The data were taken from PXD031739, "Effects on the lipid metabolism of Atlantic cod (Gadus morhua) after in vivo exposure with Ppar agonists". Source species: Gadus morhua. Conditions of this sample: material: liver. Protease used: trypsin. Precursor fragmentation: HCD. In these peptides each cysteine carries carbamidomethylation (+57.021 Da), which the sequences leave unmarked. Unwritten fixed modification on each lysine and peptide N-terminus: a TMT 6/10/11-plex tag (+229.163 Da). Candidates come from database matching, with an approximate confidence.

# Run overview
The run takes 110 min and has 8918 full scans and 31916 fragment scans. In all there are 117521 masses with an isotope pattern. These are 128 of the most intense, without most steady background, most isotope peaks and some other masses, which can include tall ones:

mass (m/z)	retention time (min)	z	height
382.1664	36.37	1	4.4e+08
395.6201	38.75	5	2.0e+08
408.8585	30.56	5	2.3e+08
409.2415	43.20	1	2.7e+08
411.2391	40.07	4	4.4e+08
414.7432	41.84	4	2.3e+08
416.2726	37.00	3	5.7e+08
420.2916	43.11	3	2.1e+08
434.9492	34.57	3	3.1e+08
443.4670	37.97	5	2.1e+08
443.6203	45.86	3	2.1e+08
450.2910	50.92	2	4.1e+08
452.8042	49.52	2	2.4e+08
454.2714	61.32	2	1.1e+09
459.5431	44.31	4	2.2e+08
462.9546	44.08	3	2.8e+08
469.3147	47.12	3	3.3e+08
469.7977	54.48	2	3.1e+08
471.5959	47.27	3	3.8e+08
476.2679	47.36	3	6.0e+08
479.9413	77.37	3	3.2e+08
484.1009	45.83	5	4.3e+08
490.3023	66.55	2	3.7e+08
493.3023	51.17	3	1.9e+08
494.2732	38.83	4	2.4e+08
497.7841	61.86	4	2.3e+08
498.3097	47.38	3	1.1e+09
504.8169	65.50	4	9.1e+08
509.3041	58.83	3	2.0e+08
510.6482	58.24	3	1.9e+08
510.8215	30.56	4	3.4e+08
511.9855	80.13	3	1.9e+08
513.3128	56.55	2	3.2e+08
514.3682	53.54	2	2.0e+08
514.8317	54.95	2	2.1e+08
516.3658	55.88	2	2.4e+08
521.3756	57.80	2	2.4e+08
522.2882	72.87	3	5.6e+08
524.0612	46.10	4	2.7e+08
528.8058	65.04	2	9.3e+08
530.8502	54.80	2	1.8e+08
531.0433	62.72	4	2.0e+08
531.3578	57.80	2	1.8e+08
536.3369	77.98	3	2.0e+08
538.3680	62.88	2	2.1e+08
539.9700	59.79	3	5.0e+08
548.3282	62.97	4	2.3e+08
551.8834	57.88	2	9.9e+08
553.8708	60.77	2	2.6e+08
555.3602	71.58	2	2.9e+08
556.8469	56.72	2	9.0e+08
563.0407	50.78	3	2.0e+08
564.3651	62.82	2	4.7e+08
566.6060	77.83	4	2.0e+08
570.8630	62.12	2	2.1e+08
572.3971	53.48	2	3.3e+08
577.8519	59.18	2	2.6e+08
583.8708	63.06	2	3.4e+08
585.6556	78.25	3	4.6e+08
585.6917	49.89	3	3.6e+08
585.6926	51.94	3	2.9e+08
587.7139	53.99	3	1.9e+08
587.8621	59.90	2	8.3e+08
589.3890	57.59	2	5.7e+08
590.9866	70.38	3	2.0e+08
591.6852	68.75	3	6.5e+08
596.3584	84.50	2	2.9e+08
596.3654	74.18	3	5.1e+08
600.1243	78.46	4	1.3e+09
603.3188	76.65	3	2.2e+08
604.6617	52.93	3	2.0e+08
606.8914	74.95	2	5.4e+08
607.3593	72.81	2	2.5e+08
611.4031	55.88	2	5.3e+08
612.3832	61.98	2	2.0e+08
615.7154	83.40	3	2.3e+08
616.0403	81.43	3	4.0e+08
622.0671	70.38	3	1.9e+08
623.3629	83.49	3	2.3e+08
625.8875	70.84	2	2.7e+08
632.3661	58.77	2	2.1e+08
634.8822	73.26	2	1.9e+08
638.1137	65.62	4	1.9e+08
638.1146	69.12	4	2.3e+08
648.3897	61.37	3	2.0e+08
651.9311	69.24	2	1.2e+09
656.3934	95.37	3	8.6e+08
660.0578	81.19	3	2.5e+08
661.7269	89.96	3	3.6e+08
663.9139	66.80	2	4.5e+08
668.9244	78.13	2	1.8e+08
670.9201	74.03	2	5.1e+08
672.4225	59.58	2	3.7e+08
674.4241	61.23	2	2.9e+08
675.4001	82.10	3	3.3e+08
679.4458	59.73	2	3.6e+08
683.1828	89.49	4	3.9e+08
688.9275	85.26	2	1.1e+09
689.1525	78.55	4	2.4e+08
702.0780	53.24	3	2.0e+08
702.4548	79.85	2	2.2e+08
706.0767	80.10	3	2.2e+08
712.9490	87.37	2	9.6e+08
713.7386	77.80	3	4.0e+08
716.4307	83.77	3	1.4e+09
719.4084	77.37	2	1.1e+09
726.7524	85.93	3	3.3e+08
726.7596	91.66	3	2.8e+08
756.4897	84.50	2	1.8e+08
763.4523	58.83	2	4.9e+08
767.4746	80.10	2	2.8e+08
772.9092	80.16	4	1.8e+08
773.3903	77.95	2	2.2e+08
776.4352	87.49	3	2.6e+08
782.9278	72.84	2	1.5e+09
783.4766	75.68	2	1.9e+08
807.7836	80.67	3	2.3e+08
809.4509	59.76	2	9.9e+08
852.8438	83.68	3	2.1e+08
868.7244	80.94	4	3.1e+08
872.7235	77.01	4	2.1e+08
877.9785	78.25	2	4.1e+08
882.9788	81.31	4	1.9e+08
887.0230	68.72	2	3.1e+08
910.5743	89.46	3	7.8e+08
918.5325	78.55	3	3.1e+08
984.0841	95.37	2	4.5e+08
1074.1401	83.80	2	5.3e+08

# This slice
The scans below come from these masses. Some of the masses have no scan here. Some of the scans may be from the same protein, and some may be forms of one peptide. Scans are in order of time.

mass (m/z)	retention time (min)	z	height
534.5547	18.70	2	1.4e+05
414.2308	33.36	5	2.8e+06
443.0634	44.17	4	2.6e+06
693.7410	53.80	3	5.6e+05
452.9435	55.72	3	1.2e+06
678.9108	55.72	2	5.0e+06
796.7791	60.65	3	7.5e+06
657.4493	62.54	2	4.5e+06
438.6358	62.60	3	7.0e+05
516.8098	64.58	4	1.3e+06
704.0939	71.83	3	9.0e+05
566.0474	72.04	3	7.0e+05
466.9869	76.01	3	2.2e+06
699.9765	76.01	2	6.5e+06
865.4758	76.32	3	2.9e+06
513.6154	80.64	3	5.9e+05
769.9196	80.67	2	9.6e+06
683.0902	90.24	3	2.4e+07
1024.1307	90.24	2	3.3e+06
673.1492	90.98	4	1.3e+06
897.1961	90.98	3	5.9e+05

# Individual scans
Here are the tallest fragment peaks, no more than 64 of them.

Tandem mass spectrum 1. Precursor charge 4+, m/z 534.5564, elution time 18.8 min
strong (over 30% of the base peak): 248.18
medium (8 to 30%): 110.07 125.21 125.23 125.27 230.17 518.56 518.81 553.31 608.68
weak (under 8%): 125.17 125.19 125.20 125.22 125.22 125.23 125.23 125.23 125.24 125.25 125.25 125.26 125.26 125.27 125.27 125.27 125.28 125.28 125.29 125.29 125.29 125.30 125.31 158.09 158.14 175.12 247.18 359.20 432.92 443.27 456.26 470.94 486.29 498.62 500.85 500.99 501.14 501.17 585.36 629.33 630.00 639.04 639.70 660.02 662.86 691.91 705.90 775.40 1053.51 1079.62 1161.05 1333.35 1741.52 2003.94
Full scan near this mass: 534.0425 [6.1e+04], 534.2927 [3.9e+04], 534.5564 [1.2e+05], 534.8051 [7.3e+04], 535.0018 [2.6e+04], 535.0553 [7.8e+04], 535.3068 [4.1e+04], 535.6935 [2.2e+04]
What each peak is: no ion series assigned
Call: no confident match

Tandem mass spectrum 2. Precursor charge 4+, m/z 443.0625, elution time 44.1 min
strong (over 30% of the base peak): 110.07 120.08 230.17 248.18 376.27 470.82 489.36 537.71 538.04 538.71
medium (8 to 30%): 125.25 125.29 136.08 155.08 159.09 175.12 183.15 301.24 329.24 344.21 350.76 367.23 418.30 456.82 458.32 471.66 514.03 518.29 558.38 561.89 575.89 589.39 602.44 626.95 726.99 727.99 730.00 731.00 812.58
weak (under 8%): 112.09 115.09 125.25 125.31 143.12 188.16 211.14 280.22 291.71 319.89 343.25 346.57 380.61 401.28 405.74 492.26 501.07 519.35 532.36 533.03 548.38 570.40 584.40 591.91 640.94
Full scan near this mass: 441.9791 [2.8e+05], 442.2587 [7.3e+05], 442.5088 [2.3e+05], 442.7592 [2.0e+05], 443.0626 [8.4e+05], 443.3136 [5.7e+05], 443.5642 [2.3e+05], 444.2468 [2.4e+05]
What each peak is: 376.27: y(1); 489.36: y(2); 602.44: y(3); 812.58: y(5); 591.91: y(8)^2+; 350.76: b(2)^2+; 401.28: b(3)^2+; 319.89: b(4)^3+; 584.40: b(6)^2+; 640.94: b(7)^2+; 470.82: b(4)-NH3^2+; 519.35: b(5)-NH3^2+; 575.89: b(6)-NH3^2+; 112.09: imm. R-NH3; 230.17: cleaved tag
Call: KLTRPLILK (very likely)

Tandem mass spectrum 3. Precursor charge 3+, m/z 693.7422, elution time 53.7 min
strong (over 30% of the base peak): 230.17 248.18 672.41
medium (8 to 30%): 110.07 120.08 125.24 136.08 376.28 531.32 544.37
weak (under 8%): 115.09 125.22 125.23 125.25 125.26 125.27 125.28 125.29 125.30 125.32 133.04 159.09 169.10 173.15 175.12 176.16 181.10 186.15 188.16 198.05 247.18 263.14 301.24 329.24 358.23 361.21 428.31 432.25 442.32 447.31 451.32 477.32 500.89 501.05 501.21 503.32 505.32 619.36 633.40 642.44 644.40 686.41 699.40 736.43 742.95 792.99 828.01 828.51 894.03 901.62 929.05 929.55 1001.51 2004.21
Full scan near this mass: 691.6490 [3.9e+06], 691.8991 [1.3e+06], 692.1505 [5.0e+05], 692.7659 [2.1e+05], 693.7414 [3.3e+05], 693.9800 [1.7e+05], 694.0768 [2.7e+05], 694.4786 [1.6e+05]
What each peak is: 376.28: y(1); 447.31: y(2); 544.37: y(3); 901.62: y(4); 451.32: y(4)^2+; 361.21: b(1); 432.25: b(2); 531.32: b(3); 644.40: b(4); 1001.51: b(7)-CH4SO; 503.32: a(3); 672.41: precursor-CH4SO^3+; 133.04: imm. C(cam); 230.17: cleaved tag
Call: MAVLM[Oxidation]CNLKPAK (near certain)

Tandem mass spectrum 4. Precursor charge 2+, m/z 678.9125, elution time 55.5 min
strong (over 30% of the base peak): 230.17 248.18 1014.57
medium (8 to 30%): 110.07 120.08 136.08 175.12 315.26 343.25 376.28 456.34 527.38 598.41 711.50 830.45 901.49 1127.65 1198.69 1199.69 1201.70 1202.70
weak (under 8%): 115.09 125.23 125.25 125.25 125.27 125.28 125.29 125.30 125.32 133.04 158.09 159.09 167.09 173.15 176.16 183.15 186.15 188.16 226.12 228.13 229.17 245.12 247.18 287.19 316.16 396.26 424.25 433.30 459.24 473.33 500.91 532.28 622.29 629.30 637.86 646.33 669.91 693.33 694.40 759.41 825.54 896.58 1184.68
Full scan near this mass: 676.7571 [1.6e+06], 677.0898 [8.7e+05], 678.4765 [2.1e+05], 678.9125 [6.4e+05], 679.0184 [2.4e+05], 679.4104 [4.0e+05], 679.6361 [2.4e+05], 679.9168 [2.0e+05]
What each peak is: 175.12: y(1); 532.28: y(5); 646.33: y(6); 759.41: y(7); 830.45: y(8); 901.49: y(9); 1014.57: y(10); 343.25: b(1); 456.34: b(2); 527.38: b(3); 598.41: b(4); 711.50: b(5); 825.54: b(6); 896.58: b(7); 158.09: y(1)-NH3; 245.12: y(2)-NH3; 316.16: y(3)-NH3; 629.30: y(6)-NH3; 315.26: a(1); 669.91: precursor-H2O^2+; 230.17: cleaved tag
Call: IIAALNAQASR (near certain)

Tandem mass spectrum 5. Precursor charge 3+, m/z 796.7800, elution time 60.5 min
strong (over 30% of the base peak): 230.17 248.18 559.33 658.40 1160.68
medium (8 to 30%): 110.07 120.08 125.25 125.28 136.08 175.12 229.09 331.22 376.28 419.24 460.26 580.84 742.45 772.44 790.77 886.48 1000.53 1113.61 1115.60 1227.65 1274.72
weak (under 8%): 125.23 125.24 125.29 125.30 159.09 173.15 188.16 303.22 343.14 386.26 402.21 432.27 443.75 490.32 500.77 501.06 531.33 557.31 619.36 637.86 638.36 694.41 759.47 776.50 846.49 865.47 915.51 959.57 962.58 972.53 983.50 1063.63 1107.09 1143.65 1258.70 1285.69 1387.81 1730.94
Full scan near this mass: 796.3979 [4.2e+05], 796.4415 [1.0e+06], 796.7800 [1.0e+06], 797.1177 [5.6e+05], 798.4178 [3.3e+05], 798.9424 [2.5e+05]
What each peak is: 175.12: y(1); 419.24: y(3); 776.50: y(4); 962.58: y(5); 1063.63: y(6); 1160.68: y(7); 580.84: y(7)^2+; 1274.72: y(8); 637.86: y(8)^2+; 1387.81: y(9); 694.41: y(9)^2+; 865.47: y(12)^2+; 331.22: b(1); 460.26: b(2); 559.33: b(3); 658.40: b(4); 772.44: b(5); 886.48: b(6); 1000.53: b(7); 1113.61: b(8); 1227.65: b(9); 402.21: y(3)-NH3; 759.47: y(4)-NH3; 1143.65: y(7)-NH3; 983.50: b(7)-NH3; 303.22: a(1); 432.27: a(2); 531.33: a(3); 972.53: a(7); 790.77: precursor-NH3^3+; 229.09: NN internal; 343.14: NNN internal; 742.45: PTWK internal; 120.08: imm. F; 159.09: imm. W; 230.17: cleaved tag; 638.36: y(8)^2+ M+1
Call: TEVVNNNLNPTWKPFR with an M+1 precursor (near certain)

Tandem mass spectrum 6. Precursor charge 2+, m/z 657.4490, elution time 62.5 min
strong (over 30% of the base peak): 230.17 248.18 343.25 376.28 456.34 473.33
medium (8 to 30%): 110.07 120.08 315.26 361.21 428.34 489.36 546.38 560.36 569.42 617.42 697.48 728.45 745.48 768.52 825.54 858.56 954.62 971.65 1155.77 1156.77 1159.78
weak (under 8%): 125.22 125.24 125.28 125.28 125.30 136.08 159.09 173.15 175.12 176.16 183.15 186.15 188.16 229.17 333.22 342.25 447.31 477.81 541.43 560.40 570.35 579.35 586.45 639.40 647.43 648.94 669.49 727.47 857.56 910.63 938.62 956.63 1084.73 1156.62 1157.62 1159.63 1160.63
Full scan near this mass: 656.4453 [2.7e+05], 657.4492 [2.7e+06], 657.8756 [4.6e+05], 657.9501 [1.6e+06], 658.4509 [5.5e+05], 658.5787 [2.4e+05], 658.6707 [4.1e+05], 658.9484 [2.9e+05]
What each peak is: 376.28: y(1); 489.36: y(2); 546.38: y(3); 617.42: y(4); 745.48: y(5); 858.56: y(6); 971.65: y(7); 343.25: b(1); 456.34: b(2); 569.42: b(3); 697.48: b(4); 768.52: b(5); 825.54: b(6); 938.62: b(7); 728.45: y(5)-NH3; 954.62: y(7)-NH3; 477.81: y(7)-NH3^2+; 315.26: a(1); 428.34: a(2); 541.43: a(3); 669.49: a(4); 910.63: a(7); 648.94: precursor-NH3^2+; 230.17: cleaved tag
Call: LIIQAGIK (near certain)

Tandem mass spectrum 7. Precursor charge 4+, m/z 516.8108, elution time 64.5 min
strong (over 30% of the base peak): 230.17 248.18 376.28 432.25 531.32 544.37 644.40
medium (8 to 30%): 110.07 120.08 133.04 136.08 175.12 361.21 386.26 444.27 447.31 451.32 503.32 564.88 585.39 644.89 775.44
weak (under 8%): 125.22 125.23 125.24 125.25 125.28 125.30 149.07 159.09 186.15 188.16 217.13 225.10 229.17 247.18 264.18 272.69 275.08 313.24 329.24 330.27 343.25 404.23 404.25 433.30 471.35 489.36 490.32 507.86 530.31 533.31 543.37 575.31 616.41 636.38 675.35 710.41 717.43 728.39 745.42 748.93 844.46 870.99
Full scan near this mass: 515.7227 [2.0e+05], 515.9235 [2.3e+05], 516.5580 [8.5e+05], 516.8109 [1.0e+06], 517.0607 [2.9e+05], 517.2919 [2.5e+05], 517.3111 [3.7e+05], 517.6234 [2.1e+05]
What each peak is: 376.28: y(1); 447.31: y(2); 544.37: y(3); 272.69: y(3)^2+; 451.32: y(4)^2+; 507.86: y(5)^2+; 564.88: y(6)^2+; 644.89: y(7)^2+; 710.41: y(8)^2+; 361.21: b(1); 432.25: b(2); 531.32: b(3); 644.40: b(4); 775.44: b(5); 264.18: y(3)-NH3^2+; 636.38: y(7)-NH3^2+; 404.25: a(2); 503.32: a(3); 616.41: a(4); 275.08: CN internal; 471.35: LK internal; 585.39: NLK internal; 745.42: CNLK internal; 133.04: imm. C(cam); 230.17: cleaved tag
Call: MAVLMCNLKPAK with an M+1 precursor (near certain)

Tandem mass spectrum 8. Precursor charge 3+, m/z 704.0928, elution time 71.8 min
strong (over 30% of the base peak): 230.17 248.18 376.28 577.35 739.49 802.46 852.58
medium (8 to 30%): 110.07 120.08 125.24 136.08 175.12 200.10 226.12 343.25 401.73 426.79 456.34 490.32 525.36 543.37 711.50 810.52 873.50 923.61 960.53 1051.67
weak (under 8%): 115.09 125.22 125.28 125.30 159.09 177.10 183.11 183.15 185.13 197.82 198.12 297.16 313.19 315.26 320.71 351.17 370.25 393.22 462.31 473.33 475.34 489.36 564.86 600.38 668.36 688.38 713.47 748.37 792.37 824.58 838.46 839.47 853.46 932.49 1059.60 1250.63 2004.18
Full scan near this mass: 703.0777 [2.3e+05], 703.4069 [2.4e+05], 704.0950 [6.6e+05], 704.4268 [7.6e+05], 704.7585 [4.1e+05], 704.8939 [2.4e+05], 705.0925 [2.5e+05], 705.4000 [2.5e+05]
What each peak is: 376.28: y(1); 490.32: y(2); 577.35: y(3); 802.46: y(5); 401.73: y(5)^2+; 873.50: y(6); 960.53: y(7); 1059.60: y(8); 343.25: b(1); 456.34: b(2); 543.37: b(3); 739.49: b(5); 852.58: b(6); 923.61: b(7); 1051.67: b(8); 688.38: y(4)-NH3; 393.22: y(5)-NH3^2+; 525.36: b(3)-H2O; 315.26: a(1); 711.50: a(5); 824.58: a(6); 185.13: IA internal; 198.12: PQ-CO internal; 200.10: AQ internal; 226.12: PQ internal; 297.16: APQ internal; 313.19: IAQ internal; 230.17: cleaved tag
Call: LLSPVIAQVSAPQSNK (near certain)

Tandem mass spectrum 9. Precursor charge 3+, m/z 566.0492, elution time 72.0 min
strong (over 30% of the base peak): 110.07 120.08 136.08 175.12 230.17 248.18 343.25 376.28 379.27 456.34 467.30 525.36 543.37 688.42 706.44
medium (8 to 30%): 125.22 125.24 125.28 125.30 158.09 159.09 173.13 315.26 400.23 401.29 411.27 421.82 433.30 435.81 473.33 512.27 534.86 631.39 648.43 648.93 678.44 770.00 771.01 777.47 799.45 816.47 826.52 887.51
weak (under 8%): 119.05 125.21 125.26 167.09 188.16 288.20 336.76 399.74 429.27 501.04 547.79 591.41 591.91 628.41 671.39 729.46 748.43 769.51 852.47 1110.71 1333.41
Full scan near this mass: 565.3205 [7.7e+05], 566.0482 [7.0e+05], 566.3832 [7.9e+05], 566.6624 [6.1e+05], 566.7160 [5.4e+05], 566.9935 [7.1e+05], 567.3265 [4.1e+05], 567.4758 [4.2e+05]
What each peak is: 175.12: y(1); 288.20: y(2); 401.29: y(3); 628.41: y(5); 729.46: y(6); 826.52: y(7); 379.27: b(3)^2+; 435.81: b(4)^2+; 534.86: b(6)^2+; 591.41: b(7)^2+; 648.43: b(8)^2+; 158.09: y(1)-NH3; 230.17: cleaved tag; 591.91: b(7)^2+ M+1; 648.93: b(8)^2+ M+1
Call: KLGLPTLNLLR (very likely)

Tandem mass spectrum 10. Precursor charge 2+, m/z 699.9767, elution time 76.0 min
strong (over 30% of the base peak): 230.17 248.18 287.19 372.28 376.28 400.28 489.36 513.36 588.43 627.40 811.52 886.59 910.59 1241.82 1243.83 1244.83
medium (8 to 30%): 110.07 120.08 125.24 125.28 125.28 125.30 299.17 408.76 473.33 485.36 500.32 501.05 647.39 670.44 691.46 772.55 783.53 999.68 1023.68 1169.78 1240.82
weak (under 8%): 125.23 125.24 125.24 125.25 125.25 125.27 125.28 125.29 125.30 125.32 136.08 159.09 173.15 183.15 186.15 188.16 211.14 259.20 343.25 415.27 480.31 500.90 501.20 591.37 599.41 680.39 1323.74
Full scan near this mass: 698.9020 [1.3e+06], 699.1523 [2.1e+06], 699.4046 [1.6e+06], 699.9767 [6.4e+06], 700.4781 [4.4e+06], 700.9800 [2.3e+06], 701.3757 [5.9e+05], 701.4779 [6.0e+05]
What each peak is: 376.28: y(1); 489.36: y(2); 588.43: y(3); 772.55: y(5); 886.59: y(6); 999.68: y(7); 287.19: b(1); 400.28: b(2); 513.36: b(3); 627.40: b(4); 811.52: b(6); 910.59: b(7); 1023.68: b(8); 259.20: a(1); 372.28: a(2); 485.36: a(3); 599.41: a(4); 783.53: a(6); 691.46: precursor-NH3^2+; 299.17: LNA internal; 230.17: cleaved tag
Call: GLLNAIVIK (near certain)

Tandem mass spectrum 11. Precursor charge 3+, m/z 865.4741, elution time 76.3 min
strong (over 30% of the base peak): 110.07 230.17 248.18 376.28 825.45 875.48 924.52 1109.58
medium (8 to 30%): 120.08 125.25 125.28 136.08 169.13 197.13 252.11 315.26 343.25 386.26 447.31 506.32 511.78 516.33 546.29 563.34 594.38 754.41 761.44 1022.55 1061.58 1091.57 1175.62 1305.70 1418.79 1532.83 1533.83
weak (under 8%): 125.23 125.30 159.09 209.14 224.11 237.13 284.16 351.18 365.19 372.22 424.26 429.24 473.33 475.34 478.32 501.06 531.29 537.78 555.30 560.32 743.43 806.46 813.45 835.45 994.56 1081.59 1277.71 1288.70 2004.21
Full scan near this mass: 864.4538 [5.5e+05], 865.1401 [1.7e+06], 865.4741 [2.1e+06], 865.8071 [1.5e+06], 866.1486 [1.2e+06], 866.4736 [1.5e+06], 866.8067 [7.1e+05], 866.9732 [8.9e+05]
What each peak is: 376.28: y(1); 447.31: y(2); 594.38: y(3); 754.41: y(4); 825.45: y(5); 924.52: y(6); 1061.58: y(7); 531.29: y(7)^2+; 1175.62: y(8); 1288.70: y(9); 343.25: b(1); 506.32: b(2); 563.34: b(3); 761.44: b(5); 875.48: b(6); 1022.55: b(7); 1109.58: b(8); 1305.70: b(10); 1418.79: b(11); 1532.83: b(12); 835.45: b(13)^2+; 743.43: b(5)-H2O; 1091.57: b(8)-H2O; 315.26: a(1); 478.32: a(2); 994.56: a(7); 1081.59: a(8); 1277.71: a(10); 169.13: PV-CO internal; 197.13: PV internal; 209.14: HV-CO internal; 224.11: NH-CO internal; 237.13: HV internal; 252.11: NH internal; 284.16: SPV internal; 351.18: NHV internal; 365.19: INH internal; 424.26: PVIN internal; 110.07: imm. H; 120.08: imm. F; 136.08: imm. Y; 230.17: cleaved tag; 1533.83: b(12) M+1
Call: LYGPTNFSPVINHVACFAK with an M+1 precursor (near certain)

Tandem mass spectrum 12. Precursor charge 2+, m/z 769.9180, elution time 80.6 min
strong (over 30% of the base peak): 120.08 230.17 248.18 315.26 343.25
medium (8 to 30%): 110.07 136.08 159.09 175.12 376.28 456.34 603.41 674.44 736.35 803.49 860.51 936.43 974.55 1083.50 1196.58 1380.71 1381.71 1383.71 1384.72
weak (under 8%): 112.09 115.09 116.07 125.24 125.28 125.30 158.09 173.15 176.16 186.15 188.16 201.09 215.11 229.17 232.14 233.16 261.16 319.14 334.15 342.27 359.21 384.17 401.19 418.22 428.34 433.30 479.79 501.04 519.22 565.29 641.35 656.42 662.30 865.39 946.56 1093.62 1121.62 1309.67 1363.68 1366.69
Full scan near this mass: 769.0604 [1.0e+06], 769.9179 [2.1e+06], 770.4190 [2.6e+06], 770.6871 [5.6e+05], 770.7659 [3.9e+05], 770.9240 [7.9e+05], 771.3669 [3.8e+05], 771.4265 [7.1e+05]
What each peak is: 175.12: y(1); 232.14: y(2); 418.22: y(3); 565.29: y(4); 736.35: y(6); 865.39: y(7); 936.43: y(8); 1083.50: y(9); 1196.58: y(10); 343.25: b(1); 456.34: b(2); 603.41: b(3); 674.44: b(4); 803.49: b(5); 860.51: b(6); 974.55: b(7); 1121.62: b(8); 158.09: y(1)-NH3; 215.11: y(2)-NH3; 401.19: y(3)-NH3; 662.30: y(5)-NH3; 315.26: a(1); 428.34: a(2); 946.56: a(7); 1093.62: a(8); 201.09: AE internal; 233.16: IF-CO internal; 261.16: IF internal; 319.14: GNF internal; 334.15: FW internal; 112.09: imm. R-NH3; 120.08: imm. F; 159.09: imm. W; 230.17: cleaved tag
Call: IIFAEGNFWGR (near certain)

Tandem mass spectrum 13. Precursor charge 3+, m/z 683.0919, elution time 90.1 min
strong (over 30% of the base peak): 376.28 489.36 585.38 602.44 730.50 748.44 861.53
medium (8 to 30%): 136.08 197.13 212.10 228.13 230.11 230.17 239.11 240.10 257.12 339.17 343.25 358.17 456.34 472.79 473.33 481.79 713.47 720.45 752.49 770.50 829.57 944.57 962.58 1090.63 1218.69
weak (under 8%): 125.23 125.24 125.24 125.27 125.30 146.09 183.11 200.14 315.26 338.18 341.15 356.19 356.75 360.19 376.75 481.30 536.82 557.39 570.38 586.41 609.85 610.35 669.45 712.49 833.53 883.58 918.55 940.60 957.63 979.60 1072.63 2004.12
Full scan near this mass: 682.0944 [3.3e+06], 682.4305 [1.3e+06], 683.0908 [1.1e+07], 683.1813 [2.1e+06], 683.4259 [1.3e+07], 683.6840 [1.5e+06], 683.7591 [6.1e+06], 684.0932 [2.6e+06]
What each peak is: 376.28: y(1); 489.36: y(2); 602.44: y(3); 730.50: y(4); 829.57: y(5); 957.63: y(6); 343.25: b(1); 456.34: b(2); 585.38: b(3); 748.44: b(4); 861.53: b(5); 962.58: b(6); 1090.63: b(7); 1218.69: b(8); 712.49: y(4)-H2O; 713.47: y(4)-NH3; 940.60: y(6)-NH3; 944.57: b(6)-H2O; 1072.63: b(7)-H2O; 315.26: a(1); 557.39: a(3); 720.45: a(4); 833.53: a(5); 200.14: QV-CO internal; 212.10: TQ-H2O internal; 228.13: QV internal; 230.11: TQ internal; 257.12: QQ internal; 356.19: QQV internal; 358.17: TQQ internal; 136.08: imm. Y; 230.17: cleaved tag
Call: LIEYLTQQVQLLK (near certain)

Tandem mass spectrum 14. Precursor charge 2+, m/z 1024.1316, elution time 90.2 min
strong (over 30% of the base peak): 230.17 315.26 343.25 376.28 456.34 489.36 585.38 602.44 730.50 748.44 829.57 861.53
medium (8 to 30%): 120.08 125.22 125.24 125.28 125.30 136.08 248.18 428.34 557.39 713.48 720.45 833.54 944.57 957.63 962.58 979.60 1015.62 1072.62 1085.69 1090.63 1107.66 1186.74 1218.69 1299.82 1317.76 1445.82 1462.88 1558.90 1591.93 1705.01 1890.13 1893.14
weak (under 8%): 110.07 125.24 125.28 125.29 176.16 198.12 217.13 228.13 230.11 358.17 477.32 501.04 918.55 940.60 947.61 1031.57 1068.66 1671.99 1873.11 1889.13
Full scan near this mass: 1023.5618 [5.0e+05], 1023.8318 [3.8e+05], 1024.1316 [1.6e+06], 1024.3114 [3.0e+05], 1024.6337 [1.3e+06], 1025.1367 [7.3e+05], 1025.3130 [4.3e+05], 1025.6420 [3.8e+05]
Same neutral mass as scan 13, at another charge and at about the same time. Recurring here: scan 13's b(7), b(8), y(1), y(2), y(3), y(4), y(5) and y(6).
What each peak is: 376.28: y(1); 489.36: y(2); 602.44: y(3); 730.50: y(4); 829.57: y(5); 957.63: y(6); 1085.69: y(7); 1186.74: y(8); 1299.82: y(9); 1462.88: y(10); 1591.93: y(11); 1705.01: y(12); 343.25: b(1); 456.34: b(2); 585.38: b(3); 748.44: b(4); 861.53: b(5); 962.58: b(6); 1090.63: b(7); 1218.69: b(8); 1317.76: b(9); 1445.82: b(10); 1558.90: b(11); 1671.99: b(12); 713.48: y(4)-NH3; 940.60: y(6)-NH3; 1068.66: y(7)-NH3; 944.57: b(6)-H2O; 1072.62: b(7)-H2O; 315.26: a(1); 428.34: a(2); 557.39: a(3); 720.45: a(4); 833.54: a(5); 1015.62: precursor-NH3^2+; 228.13: QV internal; 230.11: TQ internal; 358.17: TQQ internal; 136.08: imm. Y; 230.17: cleaved tag
Call: LIEYLTQQVQLLK (near certain)

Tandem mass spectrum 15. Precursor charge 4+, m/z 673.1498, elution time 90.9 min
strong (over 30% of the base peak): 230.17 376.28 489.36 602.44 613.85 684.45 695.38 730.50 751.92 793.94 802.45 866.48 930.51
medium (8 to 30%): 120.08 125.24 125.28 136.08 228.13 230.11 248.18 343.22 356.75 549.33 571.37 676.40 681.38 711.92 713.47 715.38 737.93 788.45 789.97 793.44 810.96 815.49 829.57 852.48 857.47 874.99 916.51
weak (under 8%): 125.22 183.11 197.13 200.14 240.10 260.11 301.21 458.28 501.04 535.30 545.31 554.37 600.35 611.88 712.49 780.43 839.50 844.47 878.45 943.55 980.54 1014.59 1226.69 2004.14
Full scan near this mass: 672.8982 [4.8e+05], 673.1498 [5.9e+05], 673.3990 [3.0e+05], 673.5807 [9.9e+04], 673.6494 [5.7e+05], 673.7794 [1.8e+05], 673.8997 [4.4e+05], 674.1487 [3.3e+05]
What each peak is: 376.28: y(1); 489.36: y(2); 602.44: y(3); 730.50: y(4); 829.57: y(5); 301.21: b(1); 600.35: b(4); 715.38: b(5); 549.33: b(8)^2+; 1226.69: b(9); 613.85: b(9)^2+; 695.38: b(10)^2+; 751.92: b(11)^2+; 802.45: b(12)^2+; 866.48: b(13)^2+; 930.51: b(14)^2+; 712.49: y(4)-H2O; 713.47: y(4)-NH3; 793.44: b(12)-H2O^2+; 857.47: b(13)-H2O^2+; 200.14: QV-CO internal; 228.13: QV internal; 230.11: TQ internal; 136.08: imm. Y; 230.17: cleaved tag; 793.94: b(12)-H2O^2+ M+1
Call: AVEADRLIEYLTQQVQLLK with an M+1 precursor (near certain)

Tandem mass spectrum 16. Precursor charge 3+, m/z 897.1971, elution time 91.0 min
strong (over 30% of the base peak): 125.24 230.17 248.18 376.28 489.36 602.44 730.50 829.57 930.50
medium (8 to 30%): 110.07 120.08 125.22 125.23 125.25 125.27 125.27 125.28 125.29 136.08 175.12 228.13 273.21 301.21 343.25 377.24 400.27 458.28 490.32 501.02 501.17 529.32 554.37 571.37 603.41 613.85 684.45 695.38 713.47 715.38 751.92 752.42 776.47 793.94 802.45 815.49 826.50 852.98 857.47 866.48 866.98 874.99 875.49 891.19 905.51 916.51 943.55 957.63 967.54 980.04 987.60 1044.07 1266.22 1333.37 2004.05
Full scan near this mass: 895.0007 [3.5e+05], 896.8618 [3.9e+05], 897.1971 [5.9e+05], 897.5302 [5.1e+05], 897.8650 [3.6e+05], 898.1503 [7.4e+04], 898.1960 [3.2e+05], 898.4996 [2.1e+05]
What each peak is: 376.28: y(1); 489.36: y(2); 602.44: y(3); 730.50: y(4); 829.57: y(5); 957.63: y(6); 987.60: y(14)^2+; 301.21: b(1); 400.27: b(2); 529.32: b(3); 715.38: b(5); 613.85: b(9)^2+; 695.38: b(10)^2+; 751.92: b(11)^2+; 802.45: b(12)^2+; 866.48: b(13)^2+; 930.50: b(14)^2+; 980.04: b(15)^2+; 1044.07: b(16)^2+; 713.47: y(4)-NH3; 967.54: b(7)-NH3; 857.47: b(13)-H2O^2+; 273.21: a(1); 891.19: precursor-NH3^3+; 228.13: QV internal; 136.08: imm. Y; 230.17: cleaved tag; 752.42: b(11)^2+ M+1; 866.98: b(13)^2+ M+1
Call: AVEADRLIEYLTQQVQLLK with an M+1 precursor (near certain)

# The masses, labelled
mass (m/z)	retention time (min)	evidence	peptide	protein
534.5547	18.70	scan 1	unknown	-
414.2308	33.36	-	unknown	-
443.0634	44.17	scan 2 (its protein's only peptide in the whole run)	KLTRPLILK	CPNE3 (rests on one peptide)
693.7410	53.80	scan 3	MAVLM[Oxidation]CNLKPAK	AIMP1
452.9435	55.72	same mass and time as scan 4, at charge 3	IIAALNAQASR	OAT
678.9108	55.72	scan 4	IIAALNAQASR	OAT
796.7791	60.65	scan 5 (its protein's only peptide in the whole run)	TEVVNNNLNPTWKPFR with an M+1 precursor	CPNE3 (rests on one peptide)
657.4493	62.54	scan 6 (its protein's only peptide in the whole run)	LIIQAGIK	dctd (rests on one peptide)
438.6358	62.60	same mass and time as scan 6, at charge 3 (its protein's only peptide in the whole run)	LIIQAGIK	dctd (rests on one peptide)
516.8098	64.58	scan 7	MAVLMCNLKPAK with an M+1 precursor	AIMP1
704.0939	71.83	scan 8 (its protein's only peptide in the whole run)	LLSPVIAQVSAPQSNK	nup93 (rests on one peptide)
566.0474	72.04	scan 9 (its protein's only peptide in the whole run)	KLGLPTLNLLR	glucuronosyltransferase (A0A8C5F3U1) (rests on one peptide)
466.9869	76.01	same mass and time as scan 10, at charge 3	GLLNAIVIK	OAT
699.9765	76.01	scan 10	GLLNAIVIK	OAT
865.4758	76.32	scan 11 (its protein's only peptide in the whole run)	LYGPTNFSPVINHVACFAK with an M+1 precursor	CPNE3 (rests on one peptide)
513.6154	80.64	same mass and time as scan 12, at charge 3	IIFAEGNFWGR	OAT
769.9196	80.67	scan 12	IIFAEGNFWGR	OAT
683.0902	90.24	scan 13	LIEYLTQQVQLLK	AIMP1
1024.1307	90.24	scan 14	LIEYLTQQVQLLK	AIMP1
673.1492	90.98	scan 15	AVEADRLIEYLTQQVQLLK with an M+1 precursor	AIMP1
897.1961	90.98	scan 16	AVEADRLIEYLTQQVQLLK with an M+1 precursor	AIMP1

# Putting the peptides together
- Scans 2, 5 and 11: 3 peptides of Copine 3 (CPNE3, A0A8C5AMZ1). These scans cover residues 143-151, 212-227 and 417-435 of its 575 residues.
- Scans 3, 7, 13, 14, 15 and 16: 3 peptides of Aminoacyl tRNA synthetase complex interacting multifunctional protein 1a (AIMP1, A0A8C5FQ04). These scans cover residues 26-44 and 206-217 of its 312 residues.
- Scans 4, 10 and 12: 3 peptides of Ornithine aminotransferase (OAT, A0A8C5CPR5). These scans cover residues 118-128, 191-201 and 396-404 of its 460 residues.